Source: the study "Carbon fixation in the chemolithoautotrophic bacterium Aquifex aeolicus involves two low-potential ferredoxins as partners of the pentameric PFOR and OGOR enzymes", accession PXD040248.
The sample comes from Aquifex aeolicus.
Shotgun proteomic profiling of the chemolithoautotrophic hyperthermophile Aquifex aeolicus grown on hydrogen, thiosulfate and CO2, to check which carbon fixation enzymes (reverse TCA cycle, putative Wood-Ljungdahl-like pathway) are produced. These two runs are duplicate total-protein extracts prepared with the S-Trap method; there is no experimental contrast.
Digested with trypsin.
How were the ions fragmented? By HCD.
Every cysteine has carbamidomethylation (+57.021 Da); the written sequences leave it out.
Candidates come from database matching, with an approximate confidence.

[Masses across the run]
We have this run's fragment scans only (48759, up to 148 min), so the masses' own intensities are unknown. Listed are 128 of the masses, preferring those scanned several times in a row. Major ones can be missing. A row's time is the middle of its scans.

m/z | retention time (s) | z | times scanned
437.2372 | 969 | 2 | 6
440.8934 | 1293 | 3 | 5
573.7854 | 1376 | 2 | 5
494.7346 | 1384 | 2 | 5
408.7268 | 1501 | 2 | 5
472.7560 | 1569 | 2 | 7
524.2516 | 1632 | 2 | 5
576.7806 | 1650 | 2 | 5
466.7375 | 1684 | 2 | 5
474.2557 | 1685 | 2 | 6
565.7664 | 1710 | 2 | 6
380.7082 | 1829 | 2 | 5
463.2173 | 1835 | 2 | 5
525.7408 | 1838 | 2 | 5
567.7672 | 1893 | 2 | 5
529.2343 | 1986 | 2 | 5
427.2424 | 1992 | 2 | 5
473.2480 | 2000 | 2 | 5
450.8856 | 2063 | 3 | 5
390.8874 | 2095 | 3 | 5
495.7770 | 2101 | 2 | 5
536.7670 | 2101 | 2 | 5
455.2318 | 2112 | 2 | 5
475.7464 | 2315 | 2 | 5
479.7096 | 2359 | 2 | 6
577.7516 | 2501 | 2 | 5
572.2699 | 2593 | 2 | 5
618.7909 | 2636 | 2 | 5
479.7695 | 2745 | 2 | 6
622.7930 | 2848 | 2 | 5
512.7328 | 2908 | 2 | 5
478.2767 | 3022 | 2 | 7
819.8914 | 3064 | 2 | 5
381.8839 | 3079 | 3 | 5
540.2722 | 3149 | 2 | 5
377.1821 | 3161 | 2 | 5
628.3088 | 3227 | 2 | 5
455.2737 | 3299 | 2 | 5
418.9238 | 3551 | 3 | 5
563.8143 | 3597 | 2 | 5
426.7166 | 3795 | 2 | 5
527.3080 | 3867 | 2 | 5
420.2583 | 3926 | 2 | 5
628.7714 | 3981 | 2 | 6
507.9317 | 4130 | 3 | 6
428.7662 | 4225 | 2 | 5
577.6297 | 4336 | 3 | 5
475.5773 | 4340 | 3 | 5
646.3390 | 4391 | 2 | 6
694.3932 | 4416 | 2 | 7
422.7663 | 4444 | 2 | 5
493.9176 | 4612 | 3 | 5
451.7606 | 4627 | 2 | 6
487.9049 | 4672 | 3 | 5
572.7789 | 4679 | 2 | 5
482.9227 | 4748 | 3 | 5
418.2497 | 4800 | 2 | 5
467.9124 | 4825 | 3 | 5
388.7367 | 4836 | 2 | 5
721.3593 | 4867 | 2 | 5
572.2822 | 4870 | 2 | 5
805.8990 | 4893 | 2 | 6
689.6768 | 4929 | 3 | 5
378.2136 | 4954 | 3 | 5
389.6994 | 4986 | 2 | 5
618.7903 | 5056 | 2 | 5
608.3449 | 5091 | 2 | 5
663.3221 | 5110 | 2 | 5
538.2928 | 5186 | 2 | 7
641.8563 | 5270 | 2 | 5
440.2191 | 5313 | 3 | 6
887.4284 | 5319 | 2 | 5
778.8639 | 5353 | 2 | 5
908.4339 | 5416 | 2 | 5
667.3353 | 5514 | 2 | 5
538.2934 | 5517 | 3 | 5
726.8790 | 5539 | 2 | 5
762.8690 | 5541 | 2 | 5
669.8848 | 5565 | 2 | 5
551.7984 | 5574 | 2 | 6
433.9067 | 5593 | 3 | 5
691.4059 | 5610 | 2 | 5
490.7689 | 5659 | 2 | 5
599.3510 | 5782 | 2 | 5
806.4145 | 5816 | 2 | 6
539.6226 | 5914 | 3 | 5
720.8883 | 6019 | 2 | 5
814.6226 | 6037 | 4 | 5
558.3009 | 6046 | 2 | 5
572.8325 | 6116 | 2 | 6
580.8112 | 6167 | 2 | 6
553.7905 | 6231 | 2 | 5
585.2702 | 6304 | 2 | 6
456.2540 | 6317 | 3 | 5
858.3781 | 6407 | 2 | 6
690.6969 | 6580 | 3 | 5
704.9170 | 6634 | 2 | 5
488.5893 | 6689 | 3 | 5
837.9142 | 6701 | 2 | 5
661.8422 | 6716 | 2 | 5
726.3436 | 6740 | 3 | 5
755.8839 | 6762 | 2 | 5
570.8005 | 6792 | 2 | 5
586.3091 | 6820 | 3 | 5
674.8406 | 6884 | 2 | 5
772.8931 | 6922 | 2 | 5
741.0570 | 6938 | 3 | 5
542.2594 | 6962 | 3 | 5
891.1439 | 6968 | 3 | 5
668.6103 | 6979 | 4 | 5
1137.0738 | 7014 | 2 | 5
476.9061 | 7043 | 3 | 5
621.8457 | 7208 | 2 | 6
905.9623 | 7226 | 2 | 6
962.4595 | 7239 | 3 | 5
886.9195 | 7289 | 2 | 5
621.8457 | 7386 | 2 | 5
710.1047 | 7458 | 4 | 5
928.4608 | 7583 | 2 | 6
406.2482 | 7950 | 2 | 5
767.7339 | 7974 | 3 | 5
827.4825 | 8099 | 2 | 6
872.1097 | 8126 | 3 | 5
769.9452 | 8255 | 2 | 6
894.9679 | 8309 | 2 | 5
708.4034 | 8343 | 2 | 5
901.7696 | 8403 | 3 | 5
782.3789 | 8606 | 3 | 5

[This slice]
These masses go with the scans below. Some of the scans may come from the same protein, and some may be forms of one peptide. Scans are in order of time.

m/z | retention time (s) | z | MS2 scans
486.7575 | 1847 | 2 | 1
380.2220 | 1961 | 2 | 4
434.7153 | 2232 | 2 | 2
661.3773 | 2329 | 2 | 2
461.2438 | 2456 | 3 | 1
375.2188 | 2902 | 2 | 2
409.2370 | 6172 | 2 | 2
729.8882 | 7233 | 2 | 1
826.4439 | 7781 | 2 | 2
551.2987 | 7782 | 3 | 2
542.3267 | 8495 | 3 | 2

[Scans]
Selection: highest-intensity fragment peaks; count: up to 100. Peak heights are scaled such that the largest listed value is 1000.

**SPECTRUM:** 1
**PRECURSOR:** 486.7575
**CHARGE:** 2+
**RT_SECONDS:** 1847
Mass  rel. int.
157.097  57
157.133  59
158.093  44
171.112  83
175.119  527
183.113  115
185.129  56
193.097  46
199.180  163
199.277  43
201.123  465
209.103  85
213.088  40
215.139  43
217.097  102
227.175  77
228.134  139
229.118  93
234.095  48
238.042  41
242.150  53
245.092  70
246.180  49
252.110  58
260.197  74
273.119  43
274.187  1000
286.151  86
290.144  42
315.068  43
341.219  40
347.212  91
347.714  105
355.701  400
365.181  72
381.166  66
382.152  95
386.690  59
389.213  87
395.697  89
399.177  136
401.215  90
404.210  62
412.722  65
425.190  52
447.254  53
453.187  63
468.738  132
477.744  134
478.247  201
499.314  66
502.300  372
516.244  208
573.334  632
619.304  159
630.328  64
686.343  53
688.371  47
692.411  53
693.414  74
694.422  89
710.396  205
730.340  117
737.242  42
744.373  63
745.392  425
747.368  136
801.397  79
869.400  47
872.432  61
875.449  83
Peaks accounted for:
* 175.12 = y1 +R
* 290.14 = y2 +D
* 389.21 = y3 +V
* 502.30 = y4 +L
* 573.33 = y5 +A
* 710.40 = y6 +H
* 355.70 = y6++
* 412.72 = y7++ +N
* 399.18 = b3 +FNH
* 158.09 = y1-NH3
* 273.12 = y2-NH3
* 404.21 = y7-NH3++
* 245.09 = b2-NH3
* 381.17 = b3-H2O
* 382.15 = b3-NH3
* 453.19 = b4-NH3
* 477.74 = parent-NH3++
* 478.25 = parent-NH3++ M+1
ID: FNHALVDR via the M+1 peak
Match confidence: almost certain, 99%
Alternative assignments: none found

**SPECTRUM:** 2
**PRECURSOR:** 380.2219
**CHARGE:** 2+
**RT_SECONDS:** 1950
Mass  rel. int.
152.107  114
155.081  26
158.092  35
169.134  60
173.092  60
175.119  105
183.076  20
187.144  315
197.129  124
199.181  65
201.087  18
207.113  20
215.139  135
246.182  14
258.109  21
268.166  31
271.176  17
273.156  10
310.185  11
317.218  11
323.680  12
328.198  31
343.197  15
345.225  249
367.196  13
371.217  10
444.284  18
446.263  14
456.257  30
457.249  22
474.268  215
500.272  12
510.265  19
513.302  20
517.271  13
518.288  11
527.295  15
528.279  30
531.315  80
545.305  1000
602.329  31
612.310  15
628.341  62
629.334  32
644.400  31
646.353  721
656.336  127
Peaks accounted for:
* 175.12 = y1 +R
* 345.23 = y3 +GL
* 474.27 = y4 +E
* 545.31 = y5 +A
* 273.16 = y5++
* 646.35 = y6 +T
* 323.68 = y6++
* 215.14 = b2 +LT
* 158.09 = y1-NH3
* 271.18 = y2-NH3
* 328.20 = y3-NH3
* 456.26 = y4-H2O
* 527.30 = y5-H2O
* 528.28 = y5-NH3
* 628.34 = y6-H2O
* 197.13 = b2-H2O
* 268.17 = b3-H2O
* 187.14 = a2
* 371.22 = parent-H2O++
* 155.08 = internal TA-H2O
* 173.09 = internal TA
* 183.08 = internal AE-H2O
* 201.09 = internal AE
* 258.11 = internal AEG
ID: LTAEGLR
Match confidence: almost certain, 99%
Alternative assignments: none found

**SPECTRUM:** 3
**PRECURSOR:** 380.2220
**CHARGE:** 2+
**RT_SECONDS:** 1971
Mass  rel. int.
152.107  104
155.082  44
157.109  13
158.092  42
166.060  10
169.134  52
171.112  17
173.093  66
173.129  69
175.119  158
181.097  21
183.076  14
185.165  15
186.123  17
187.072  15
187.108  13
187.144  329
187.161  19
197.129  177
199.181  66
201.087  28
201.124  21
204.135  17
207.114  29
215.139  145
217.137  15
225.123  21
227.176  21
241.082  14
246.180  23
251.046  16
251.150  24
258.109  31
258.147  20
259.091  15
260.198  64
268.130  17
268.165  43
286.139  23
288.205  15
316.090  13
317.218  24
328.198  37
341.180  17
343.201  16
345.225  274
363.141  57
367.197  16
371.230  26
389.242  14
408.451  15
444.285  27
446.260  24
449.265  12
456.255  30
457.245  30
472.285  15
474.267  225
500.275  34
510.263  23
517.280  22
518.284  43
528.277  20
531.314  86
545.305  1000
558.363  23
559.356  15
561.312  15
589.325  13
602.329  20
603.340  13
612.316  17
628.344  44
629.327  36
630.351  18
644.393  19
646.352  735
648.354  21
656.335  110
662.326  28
The same precursor as scan 2 and at about the same time. Recurring here: scan 2's b2, y1, y3, y4, y5 and y6.
Peaks accounted for:
* 175.12 = y1 +R
* 288.21 = y2 +L
* 345.23 = y3 +G
* 474.27 = y4 +E
* 545.31 = y5 +A
* 646.35 = y6 +T
* 215.14 = b2 +LT
* 157.11 = y1-H2O
* 158.09 = y1-NH3
* 328.20 = y3-NH3
* 456.26 = y4-H2O
* 457.25 = y4-NH3
* 528.28 = y5-NH3
* 628.34 = y6-H2O
* 629.33 = y6-NH3
* 197.13 = b2-H2O
* 268.17 = b3-H2O
* 187.14 = a2
* 155.08 = internal TA-H2O
* 171.11 = internal GL
* 173.09 = internal TA
* 183.08 = internal AE-H2O
* 187.07 = internal EG
* 201.09 = internal AE
* 258.11 = internal AEG
ID: LTAEGLR
Match confidence: almost certain, 99%
Alternative assignments: none found

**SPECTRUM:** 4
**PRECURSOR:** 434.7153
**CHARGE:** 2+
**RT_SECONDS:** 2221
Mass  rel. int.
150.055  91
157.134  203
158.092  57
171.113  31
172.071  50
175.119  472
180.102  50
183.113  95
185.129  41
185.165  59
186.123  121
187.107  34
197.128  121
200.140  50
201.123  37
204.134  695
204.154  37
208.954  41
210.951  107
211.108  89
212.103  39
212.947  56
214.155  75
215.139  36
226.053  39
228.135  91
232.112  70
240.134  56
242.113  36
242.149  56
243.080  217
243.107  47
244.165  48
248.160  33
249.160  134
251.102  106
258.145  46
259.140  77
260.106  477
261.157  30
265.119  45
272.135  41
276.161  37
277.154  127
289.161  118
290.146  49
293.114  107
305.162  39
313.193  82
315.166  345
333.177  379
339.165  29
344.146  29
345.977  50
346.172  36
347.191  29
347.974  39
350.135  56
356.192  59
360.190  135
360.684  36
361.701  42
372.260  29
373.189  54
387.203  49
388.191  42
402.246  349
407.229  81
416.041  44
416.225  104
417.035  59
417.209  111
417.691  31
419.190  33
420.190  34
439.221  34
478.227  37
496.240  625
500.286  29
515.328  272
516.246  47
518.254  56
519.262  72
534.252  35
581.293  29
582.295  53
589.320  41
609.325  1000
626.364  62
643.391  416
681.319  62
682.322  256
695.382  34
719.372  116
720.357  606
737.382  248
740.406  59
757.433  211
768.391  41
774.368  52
Peaks accounted for:
* 204.13 = y2 +GK
* 333.18 = y3 +E
* 496.24 = y4 +Y
* 609.33 = y5 +I
* 737.38 = y6 +Q
* 260.11 = b2 +MQ
* 373.19 = b3 +I
* 186.12 = y2-H2O
* 187.11 = y2-NH3
* 315.17 = y3-H2O
* 478.23 = y4-H2O
* 719.37 = y6-H2O
* 720.36 = y6-NH3
* 360.19 = y6-H2O++
* 360.68 = y6-NH3++
* 243.08 = b2-NH3
* 232.11 = a2
* 214.16 = internal QI-CO
* 242.15 = internal QI
* 249.16 = internal IY-CO
* 265.12 = internal YE-CO
* 277.15 = internal IY
* 293.11 = internal YE
* 350.14 = internal YEG
* 534.25 = internal QIYE
ID: MQIYEGK
Match confidence: almost certain, 99%
Alternative assignments: none found

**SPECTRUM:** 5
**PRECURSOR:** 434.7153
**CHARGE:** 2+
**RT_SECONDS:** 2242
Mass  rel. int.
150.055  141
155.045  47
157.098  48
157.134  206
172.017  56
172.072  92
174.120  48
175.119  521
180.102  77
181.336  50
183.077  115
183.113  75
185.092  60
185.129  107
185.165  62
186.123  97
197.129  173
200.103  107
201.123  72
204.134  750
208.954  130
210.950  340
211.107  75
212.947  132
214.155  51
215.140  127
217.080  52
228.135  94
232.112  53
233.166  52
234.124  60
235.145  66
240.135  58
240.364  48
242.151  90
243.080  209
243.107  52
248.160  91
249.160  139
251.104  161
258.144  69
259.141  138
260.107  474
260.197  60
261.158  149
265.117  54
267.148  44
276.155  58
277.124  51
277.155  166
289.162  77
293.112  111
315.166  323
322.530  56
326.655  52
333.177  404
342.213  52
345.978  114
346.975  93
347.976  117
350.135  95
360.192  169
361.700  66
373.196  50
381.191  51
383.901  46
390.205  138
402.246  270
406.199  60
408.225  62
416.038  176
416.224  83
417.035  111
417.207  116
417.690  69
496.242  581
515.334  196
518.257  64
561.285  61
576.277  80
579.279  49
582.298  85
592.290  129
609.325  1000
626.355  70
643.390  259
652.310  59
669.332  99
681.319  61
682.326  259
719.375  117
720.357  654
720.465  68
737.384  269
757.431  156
The same precursor as scan 4 and at about the same time. Shared peaks include scan 4's b2, y2, y3, y4, y5 and y6.
Peaks accounted for:
* 204.13 = y2 +GK
* 333.18 = y3 +E
* 496.24 = y4 +Y
* 609.33 = y5 +I
* 737.38 = y6 +Q
* 260.11 = b2 +MQ
* 186.12 = y2-H2O
* 315.17 = y3-H2O
* 719.38 = y6-H2O
* 720.36 = y6-NH3
* 360.19 = y6-H2O++
* 243.08 = b2-NH3
* 232.11 = a2
* 350.14 = internal YEG
* 406.20 = internal IYE
ID: MQIYEGK
Match confidence: almost certain, 99%
Alternative assignments: none found

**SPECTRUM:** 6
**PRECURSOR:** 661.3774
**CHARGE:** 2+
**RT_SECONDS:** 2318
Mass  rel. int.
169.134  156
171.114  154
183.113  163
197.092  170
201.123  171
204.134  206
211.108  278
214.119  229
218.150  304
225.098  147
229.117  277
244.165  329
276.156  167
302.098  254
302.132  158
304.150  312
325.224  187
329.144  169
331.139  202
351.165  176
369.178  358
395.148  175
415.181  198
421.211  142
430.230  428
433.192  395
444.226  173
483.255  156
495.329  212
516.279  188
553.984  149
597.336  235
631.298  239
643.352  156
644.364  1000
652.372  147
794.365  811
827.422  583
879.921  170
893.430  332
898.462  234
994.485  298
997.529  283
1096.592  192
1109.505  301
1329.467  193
Peaks accounted for:
* 204.13 = y2 +GK
* 430.23 = y4 +PE
* 643.35 = y6 +VN
* 827.42 = y8 +PS
* 898.46 = y9 +A
* 997.53 = y10 +V
* 1096.59 = y11 +V
* 597.34 = y12++ +P
* 325.22 = b3 +KPV
* 495.33 = b5 +VA
* 652.37 = parent-H2O++
ID: KPVVAPSVNPEGK
Match confidence: almost certain, 99%
Alternative assignments: none found

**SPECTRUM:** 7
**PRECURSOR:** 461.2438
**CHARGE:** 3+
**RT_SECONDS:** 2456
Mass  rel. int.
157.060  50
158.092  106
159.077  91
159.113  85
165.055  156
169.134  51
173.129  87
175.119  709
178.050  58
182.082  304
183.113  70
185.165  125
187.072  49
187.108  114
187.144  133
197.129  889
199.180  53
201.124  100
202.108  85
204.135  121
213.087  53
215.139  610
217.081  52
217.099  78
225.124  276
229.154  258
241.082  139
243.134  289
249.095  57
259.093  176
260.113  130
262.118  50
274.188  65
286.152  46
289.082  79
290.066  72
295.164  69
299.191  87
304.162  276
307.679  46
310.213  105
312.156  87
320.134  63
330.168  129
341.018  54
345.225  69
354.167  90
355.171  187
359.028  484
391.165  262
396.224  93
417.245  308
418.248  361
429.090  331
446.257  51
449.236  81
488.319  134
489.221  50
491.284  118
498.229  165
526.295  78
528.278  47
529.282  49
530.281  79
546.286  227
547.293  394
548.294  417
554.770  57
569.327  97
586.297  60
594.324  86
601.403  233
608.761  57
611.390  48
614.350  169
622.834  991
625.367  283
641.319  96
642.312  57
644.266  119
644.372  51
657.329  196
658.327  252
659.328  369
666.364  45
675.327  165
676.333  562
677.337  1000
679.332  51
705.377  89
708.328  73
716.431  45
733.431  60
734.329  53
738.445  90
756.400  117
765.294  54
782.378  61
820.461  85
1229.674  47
Peaks accounted for:
* 175.12 = y1 +R
* 274.19 = y2 +V
* 488.32 = y4 +TL
* 601.40 = y5 +I
* 716.43 = y6 +D
* 594.32 = y10++
* 622.83 = y11++ +G
* 391.17 = b7++
* 498.23 = b9++ +IT
* 554.77 = b10++ +L
* 158.09 = y1-NH3
* 489.22 = b9-H2O++
ID: HGGREEDITLVR
Match confidence: almost certain, 99%
Alternative assignments: none found

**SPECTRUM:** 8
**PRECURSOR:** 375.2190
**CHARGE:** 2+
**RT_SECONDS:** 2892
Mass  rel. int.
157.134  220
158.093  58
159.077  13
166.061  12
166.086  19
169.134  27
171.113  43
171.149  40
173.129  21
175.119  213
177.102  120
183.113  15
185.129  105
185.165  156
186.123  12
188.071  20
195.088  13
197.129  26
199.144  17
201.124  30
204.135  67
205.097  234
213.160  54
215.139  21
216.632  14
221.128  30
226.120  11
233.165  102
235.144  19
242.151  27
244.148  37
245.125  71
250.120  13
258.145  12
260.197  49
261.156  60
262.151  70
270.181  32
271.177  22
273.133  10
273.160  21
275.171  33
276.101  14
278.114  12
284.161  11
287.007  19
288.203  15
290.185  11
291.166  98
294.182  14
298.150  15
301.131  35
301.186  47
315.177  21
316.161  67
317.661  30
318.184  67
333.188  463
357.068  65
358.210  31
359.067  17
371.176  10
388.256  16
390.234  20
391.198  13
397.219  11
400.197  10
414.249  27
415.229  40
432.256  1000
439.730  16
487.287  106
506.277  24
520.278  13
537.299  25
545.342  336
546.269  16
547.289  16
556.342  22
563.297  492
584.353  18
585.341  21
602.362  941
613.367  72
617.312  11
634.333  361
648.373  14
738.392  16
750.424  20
Peaks accounted for:
* 175.12 = y1 +R
* 262.15 = y2 +S
* 333.19 = y3 +A
* 432.26 = y4 +V
* 216.63 = y4++
* 545.34 = y5 +I
* 602.36 = y6 +G
* 205.10 = b2 +FG
* 318.18 = b3 +I
* 158.09 = y1-NH3
* 245.13 = y2-NH3
* 315.18 = y3-H2O
* 316.16 = y3-NH3
* 414.25 = y4-H2O
* 415.23 = y4-NH3
* 584.35 = y6-H2O
* 585.34 = y6-NH3
* 177.10 = a2
* 290.19 = a3
* 159.08 = internal AS
* 171.11 = internal GI
* 258.15 = internal VAS
* 270.18 = internal GIV
ID: FGIVASR
Match confidence: almost certain, 99%
Alternative assignments: none found
Likely co-fragmented peptide: IVYHGPALAGK [z=3] - y2 204.14, b2 213.16, y3 275.17, y4 388.26, y6 556.34, y7 613.37, b7 738.39, y8 750.42

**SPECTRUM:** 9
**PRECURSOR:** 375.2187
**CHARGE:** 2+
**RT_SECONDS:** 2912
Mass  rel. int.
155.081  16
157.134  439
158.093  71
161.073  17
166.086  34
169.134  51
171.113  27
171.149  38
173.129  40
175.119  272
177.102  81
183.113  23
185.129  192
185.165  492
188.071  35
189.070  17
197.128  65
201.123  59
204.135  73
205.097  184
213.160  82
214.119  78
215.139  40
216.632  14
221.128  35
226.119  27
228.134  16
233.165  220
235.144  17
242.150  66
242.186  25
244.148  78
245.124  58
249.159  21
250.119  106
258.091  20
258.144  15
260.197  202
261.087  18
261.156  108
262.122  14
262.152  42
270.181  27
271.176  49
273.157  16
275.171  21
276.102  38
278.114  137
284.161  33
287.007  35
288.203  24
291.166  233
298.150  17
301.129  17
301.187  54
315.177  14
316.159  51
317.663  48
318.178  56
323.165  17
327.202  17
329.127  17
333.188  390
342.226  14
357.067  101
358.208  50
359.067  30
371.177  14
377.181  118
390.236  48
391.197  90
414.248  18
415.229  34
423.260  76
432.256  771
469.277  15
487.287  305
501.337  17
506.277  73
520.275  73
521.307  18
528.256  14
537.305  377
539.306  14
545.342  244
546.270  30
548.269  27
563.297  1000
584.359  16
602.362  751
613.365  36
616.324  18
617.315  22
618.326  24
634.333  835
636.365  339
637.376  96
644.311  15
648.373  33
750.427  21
Same precursor as scan 8 and at about the same time. The peaks in common include that scan's b3, y1, y2, y3, y4, y4++, y5 and y6.
Peaks accounted for:
* 175.12 = y1 +R
* 262.15 = y2 +S
* 333.19 = y3 +A
* 432.26 = y4 +V
* 216.63 = y4++
* 545.34 = y5 +I
* 602.36 = y6 +G
* 205.10 = b2 +FG
* 318.18 = b3 +I
* 158.09 = y1-NH3
* 245.12 = y2-NH3
* 315.18 = y3-H2O
* 316.16 = y3-NH3
* 414.25 = y4-H2O
* 415.23 = y4-NH3
* 177.10 = a2
* 258.14 = internal VAS
* 270.18 = internal GIV
ID: FGIVASR
Match confidence: almost certain, 99%
Alternative assignments: none found

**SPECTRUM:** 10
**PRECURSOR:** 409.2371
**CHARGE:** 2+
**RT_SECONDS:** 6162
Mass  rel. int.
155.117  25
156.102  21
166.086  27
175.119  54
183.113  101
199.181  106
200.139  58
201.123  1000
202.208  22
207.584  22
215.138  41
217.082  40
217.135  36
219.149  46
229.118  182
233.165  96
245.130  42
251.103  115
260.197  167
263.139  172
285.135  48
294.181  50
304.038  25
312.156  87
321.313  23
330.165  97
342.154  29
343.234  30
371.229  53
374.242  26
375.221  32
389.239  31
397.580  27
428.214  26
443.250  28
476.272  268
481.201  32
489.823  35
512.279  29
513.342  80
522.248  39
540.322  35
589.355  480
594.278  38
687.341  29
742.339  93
Peaks accounted for:
* 260.20 = y2 +LK
* 389.24 = y3 +E
* 476.27 = y4 +S
* 589.36 = y5 +L
* 229.12 = b2 +DL
* 371.23 = y3-H2O
* 201.12 = a2
* 217.08 = internal SE
* 312.16 = internal LSE-H2O
* 330.17 = internal LSE
* 443.25 = internal LLSE
ID: DLLSELK
Match confidence: highly likely, 90%
Alternative assignments: none found
Likely co-fragmented peptide: FILLDDHLDK [z=3] - b3 374.24, y3 375.22, y4 512.28, y6 742.34

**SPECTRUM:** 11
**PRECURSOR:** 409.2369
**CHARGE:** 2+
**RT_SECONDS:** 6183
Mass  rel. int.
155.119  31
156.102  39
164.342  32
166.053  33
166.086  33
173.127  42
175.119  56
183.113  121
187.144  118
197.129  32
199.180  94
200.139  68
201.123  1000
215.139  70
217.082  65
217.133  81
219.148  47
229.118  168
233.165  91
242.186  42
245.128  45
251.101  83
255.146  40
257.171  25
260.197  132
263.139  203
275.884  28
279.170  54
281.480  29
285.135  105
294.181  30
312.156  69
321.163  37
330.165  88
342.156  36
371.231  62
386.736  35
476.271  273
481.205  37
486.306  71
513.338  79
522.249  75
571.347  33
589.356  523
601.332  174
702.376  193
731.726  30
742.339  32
Same precursor as scan 10 and at about the same time. Shared peaks include that scan's b2, y2, y4 and y5.
Peaks accounted for:
* 260.20 = y2 +LK
* 476.27 = y4 +SE
* 589.36 = y5 +L
* 229.12 = b2 +DL
* 242.19 = y2-H2O
* 371.23 = y3-H2O
* 571.35 = y5-H2O
* 201.12 = a2
* 217.08 = internal SE
* 312.16 = internal LSE-H2O
* 330.17 = internal LSE
ID: DLLSELK
Match confidence: more likely than not, 70%
Alternative assignments: none found

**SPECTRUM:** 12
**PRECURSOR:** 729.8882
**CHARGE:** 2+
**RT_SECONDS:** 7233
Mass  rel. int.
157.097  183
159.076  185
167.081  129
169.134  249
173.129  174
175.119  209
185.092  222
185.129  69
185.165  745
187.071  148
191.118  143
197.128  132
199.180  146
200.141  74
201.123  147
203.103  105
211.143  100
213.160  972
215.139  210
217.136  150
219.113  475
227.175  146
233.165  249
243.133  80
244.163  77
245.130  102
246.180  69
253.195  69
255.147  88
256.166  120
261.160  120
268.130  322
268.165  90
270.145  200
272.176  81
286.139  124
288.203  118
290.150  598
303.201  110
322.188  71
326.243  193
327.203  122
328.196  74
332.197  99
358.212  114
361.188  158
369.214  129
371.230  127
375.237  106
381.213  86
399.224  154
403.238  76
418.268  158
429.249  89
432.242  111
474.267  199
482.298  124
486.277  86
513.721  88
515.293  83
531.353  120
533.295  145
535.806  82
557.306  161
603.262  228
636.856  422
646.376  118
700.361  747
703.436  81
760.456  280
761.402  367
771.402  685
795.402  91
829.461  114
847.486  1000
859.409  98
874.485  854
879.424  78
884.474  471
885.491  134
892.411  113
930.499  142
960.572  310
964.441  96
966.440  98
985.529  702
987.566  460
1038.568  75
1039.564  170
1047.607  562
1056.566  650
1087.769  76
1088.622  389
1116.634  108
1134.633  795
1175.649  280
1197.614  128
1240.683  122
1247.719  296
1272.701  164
Peaks accounted for:
* 246.18 = y2 +VK
* 303.20 = y3 +G
* 432.24 = y4 +E
* 533.30 = y5 +T
* 646.38 = y6 +L
* 761.40 = y7 +D
* 874.49 = y8 +L
* 987.57 = y9 +I
* 1088.62 = y10 +T
* 1175.65 = y11 +S
* 1272.70 = y12 +P
* 636.86 = y12++
* 187.07 = b2 +GE
* 535.81 = y10-H2O++
* 159.08 = a2
ID: GEPSTILDLTEGVK
Match confidence: almost certain, 99%
Alternative assignments: none found
Likely co-fragmented peptide: VLLSSISGTAITAVK [z=2] - b2 213.16, b3 326.24, y4 418.27, y5 531.35, y7 703.44, y8 760.46, y9 847.49, y10 960.57, y11 1047.61, y12 1134.63, y13 1247.72

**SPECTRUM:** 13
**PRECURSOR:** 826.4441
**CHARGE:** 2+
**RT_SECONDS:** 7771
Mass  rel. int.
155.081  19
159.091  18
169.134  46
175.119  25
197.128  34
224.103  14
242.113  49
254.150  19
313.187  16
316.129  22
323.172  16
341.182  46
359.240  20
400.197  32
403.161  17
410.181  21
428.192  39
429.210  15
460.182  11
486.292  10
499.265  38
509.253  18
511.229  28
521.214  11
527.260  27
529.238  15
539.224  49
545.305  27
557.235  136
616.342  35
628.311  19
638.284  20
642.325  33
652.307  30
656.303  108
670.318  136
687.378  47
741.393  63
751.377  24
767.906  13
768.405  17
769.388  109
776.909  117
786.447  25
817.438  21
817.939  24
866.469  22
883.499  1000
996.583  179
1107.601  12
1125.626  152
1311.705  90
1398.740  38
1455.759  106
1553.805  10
Peaks accounted for:
* 175.12 = y1 +R
* 359.24 = y3 +LA
* 545.31 = y5 +GE
* 616.34 = y6 +A
* 687.38 = y7 +A
* 786.45 = y8 +V
* 883.50 = y9 +P
* 996.58 = y10 +I
* 1125.63 = y11 +E
* 1311.71 = y12 +W
* 1398.74 = y13 +S
* 1455.76 = y14 +G
* 776.91 = y15++ +P
* 197.13 = b2 +VP
* 254.15 = b3 +G
* 341.18 = b4 +S
* 527.26 = b5 +W
* 656.30 = b6 +E
* 769.39 = b7 +I
* 866.47 = y9-NH3
* 767.91 = y15-H2O++
* 323.17 = b4-H2O
* 509.25 = b5-H2O
* 751.38 = b7-H2O
* 169.13 = a2
* 313.19 = a4
* 499.27 = a5
* 628.31 = a6
* 741.39 = a7
* 817.44 = parent-H2O++
* 155.08 = internal PG
* 224.10 = internal PGS-H2O
* 242.11 = internal PGS
* 316.13 = internal WE
* 403.16 = internal SWE
* 428.19 = internal PGSW
* 429.21 = internal WEI
* 460.18 = internal GSWE
* 557.24 = internal PGSWE
* 670.32 = internal PGSWEI
* 159.09 = imm(W)
* 768.41 = y15-H2O++ M+1
* 817.94 = parent-H2O++ M+1
ID: VPGSWEIPVAAGELAR
Match confidence: almost certain, 99%
Alternative assignments: none found

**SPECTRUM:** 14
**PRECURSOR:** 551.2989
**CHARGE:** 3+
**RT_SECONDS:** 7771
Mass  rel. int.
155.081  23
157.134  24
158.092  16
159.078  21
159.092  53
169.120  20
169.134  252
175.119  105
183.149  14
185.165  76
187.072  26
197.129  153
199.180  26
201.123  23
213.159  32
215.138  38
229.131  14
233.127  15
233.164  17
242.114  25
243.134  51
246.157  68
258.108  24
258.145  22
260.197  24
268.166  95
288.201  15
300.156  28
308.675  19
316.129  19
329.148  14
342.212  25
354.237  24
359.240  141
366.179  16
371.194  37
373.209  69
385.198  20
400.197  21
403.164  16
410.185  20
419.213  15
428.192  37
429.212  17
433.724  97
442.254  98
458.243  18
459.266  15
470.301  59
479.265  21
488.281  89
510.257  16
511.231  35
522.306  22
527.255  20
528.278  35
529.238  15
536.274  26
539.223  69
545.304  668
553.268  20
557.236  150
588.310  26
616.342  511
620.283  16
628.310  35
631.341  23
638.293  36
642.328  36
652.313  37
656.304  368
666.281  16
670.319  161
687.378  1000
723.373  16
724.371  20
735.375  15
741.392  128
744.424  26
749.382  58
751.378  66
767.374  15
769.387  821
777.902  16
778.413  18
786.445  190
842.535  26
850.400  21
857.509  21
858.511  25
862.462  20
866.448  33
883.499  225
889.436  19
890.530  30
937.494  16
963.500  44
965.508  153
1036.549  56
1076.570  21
Same neutral mass as scan 13, at another charge and at about the same time. The peaks in common include that scan's b7, y1, y3, y5, y6, y7, y8 and y9.
Peaks accounted for:
* 175.12 = y1 +R
* 246.16 = y2 +A
* 359.24 = y3 +L
* 488.28 = y4 +E
* 545.30 = y5 +G
* 616.34 = y6 +A
* 308.68 = y6++
* 687.38 = y7 +A
* 786.45 = y8 +V
* 883.50 = y9 +P
* 442.25 = y9++
* 197.13 = b2 +VP
* 656.30 = b6
* 769.39 = b7 +I
* 866.45 = b8 +P
* 965.51 = b9 +V
* 1036.55 = b10 +A
* 158.09 = y1-NH3
* 229.13 = y2-NH3
* 342.21 = y3-NH3
* 528.28 = y5-NH3
* 638.29 = b6-H2O
* 751.38 = b7-H2O
* 169.13 = a2
* 628.31 = a6
* 741.39 = a7
* 155.08 = internal PG
* 159.08 = internal GE-CO
* 187.07 = internal GE
* 215.14 = internal EI-CO
* 242.11 = internal PGS
* 243.13 = internal EI
* 258.11 = internal AGE
* 268.17 = internal PVA
* 300.16 = internal GEL
* 316.13 = internal WE
* 329.15 = internal AAGE
* 371.19 = internal AGEL
* 403.16 = internal SWE
* 428.19 = internal PGSW
* 429.21 = internal WEI
* 557.24 = internal PGSWE
* 670.32 = internal PGSWEI
* 159.09 = imm(W)
ID: VPGSWEIPVAAGELAR
Match confidence: almost certain, 99%
Alternative assignments: none found

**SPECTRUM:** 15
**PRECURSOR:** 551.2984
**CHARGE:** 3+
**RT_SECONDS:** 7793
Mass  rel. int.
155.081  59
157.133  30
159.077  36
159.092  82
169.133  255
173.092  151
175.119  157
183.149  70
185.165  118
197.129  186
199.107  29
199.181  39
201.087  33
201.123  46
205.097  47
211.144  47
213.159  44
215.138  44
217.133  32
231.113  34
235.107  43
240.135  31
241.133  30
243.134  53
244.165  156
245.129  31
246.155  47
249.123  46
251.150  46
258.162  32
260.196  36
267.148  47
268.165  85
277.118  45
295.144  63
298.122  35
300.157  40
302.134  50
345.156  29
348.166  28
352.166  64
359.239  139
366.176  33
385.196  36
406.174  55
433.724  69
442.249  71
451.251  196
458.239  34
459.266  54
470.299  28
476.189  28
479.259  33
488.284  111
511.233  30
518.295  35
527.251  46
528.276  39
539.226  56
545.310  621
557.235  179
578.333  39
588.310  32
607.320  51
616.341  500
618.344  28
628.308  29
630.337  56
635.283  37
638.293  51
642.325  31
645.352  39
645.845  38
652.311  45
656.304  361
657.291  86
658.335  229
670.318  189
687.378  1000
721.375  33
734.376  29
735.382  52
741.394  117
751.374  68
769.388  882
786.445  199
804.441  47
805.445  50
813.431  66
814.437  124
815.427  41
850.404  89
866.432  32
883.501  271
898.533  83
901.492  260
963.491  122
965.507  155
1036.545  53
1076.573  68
Same neutral mass as scan 13, in a different charge state and at about the same time. Shared peaks include that scan's b7, y1, y3, y5, y6, y7, y8 and y9.
Peaks accounted for:
* 175.12 = y1 +R
* 246.16 = y2 +A
* 359.24 = y3 +L
* 488.28 = y4 +E
* 545.31 = y5 +G
* 616.34 = y6 +A
* 687.38 = y7 +A
* 786.45 = y8 +V
* 883.50 = y9 +P
* 442.25 = y9++
* 197.13 = b2 +VP
* 656.30 = b6
* 769.39 = b7 +I
* 866.43 = b8 +P
* 965.51 = b9 +V
* 1036.55 = b10 +A
* 528.28 = y5-NH3
* 300.16 = y6-NH3++
* 638.29 = b6-H2O
* 751.37 = b7-H2O
* 169.13 = a2
* 628.31 = a6
* 741.39 = a7
* 155.08 = internal PG
* 183.15 = internal IP-CO
* 211.14 = internal IP
* 215.14 = internal EI-CO
* 243.13 = internal EI
* 268.17 = internal PVA
* 557.24 = internal PGSWE
* 670.32 = internal PGSWEI
* 159.09 = imm(W)
ID: VPGSWEIPVAAGELAR
Match confidence: almost certain, 98%
Alternative assignments: none found

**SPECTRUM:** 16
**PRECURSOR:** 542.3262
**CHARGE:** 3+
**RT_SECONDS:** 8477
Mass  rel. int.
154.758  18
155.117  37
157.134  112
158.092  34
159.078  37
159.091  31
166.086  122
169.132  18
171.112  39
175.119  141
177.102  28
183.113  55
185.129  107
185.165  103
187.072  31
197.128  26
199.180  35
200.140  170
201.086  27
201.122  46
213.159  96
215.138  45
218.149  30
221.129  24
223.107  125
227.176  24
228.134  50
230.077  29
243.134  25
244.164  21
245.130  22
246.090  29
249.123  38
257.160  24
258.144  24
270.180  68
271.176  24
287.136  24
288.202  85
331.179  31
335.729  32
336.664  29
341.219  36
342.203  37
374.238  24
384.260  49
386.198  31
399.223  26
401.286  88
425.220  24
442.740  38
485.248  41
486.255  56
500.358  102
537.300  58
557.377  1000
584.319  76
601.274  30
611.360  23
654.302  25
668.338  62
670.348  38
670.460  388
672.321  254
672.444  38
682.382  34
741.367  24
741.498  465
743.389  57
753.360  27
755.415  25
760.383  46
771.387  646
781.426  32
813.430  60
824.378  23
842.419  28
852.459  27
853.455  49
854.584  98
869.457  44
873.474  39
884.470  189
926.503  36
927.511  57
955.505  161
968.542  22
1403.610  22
Peaks accounted for:
* 175.12 = y1 +R
* 288.20 = y2 +I
* 401.29 = y3 +L
* 500.36 = y4 +V
* 557.38 = y5 +G
* 670.46 = y6 +I
* 335.73 = y6++
* 741.50 = y7 +A
* 854.58 = y8 +I
* 258.14 = b2 +KE
* 486.26 = b4 +DI
* 601.27 = b5 +D
* 672.32 = b6 +A
* 336.66 = b6++
* 771.39 = b7 +V
* 386.20 = b7++
* 884.47 = b8 +I
* 442.74 = b8++
* 955.51 = b9 +A
* 158.09 = y1-NH3
* 271.18 = y2-NH3
* 384.26 = y3-NH3
* 654.30 = b6-H2O
* 743.39 = a7
* 927.51 = a9
* 157.13 = internal IA-CO
* 159.08 = internal DA-CO
* 171.11 = internal AV
* 185.13 = internal IA
* 185.17 = internal VI-CO
* 187.07 = internal DA
* 199.18 = internal LI-CO
* 213.16 = internal VI
* 227.18 = internal LI
* 270.18 = internal IGV
* 341.22 = internal AIGV
* 399.22 = internal IDAV
ID: KEDIDAVIAIGVLIR
Match confidence: almost certain, 99%
Alternative assignments: none found

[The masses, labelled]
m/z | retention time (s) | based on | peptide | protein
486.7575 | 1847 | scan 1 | FNHALVDR via the M+1 peak | ribH
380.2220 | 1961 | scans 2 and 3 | LTAEGLR | ribH
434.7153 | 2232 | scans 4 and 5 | MQIYEGK | ribH
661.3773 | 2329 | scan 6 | KPVVAPSVNPEGK | L-threonylcarbamoyladenylate synthase (O66889)
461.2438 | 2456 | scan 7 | HGGREEDITLVR | ribH
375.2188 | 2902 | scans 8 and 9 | FGIVASR | ribH
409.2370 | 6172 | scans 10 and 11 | DLLSELK | L-threonylcarbamoyladenylate synthase (O66889)
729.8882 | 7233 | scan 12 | GEPSTILDLTEGVK | L-threonylcarbamoyladenylate synthase (O66889)
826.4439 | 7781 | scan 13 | VPGSWEIPVAAGELAR | ribH
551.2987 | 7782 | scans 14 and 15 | VPGSWEIPVAAGELAR | ribH
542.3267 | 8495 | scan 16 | KEDIDAVIAIGVLIR | ribH

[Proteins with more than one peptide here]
- Scans 1, 2, 3, 4, 5, 7, 8, 9, 13, 14, 15 and 16: 7 peptides of 6,7-dimethyl-8-ribityllumazine synthase (ribH, O66529). These scans cover residues 1-29 and 41-83 of its 154 residues.
- Scans 6, 10 and 12: 3 peptides of L-threonylcarbamoyladenylate synthase (aq_651, O66889). These scans cover residues 118-137 and 165-178 of its 198 residues. Scan 11 may belong here too.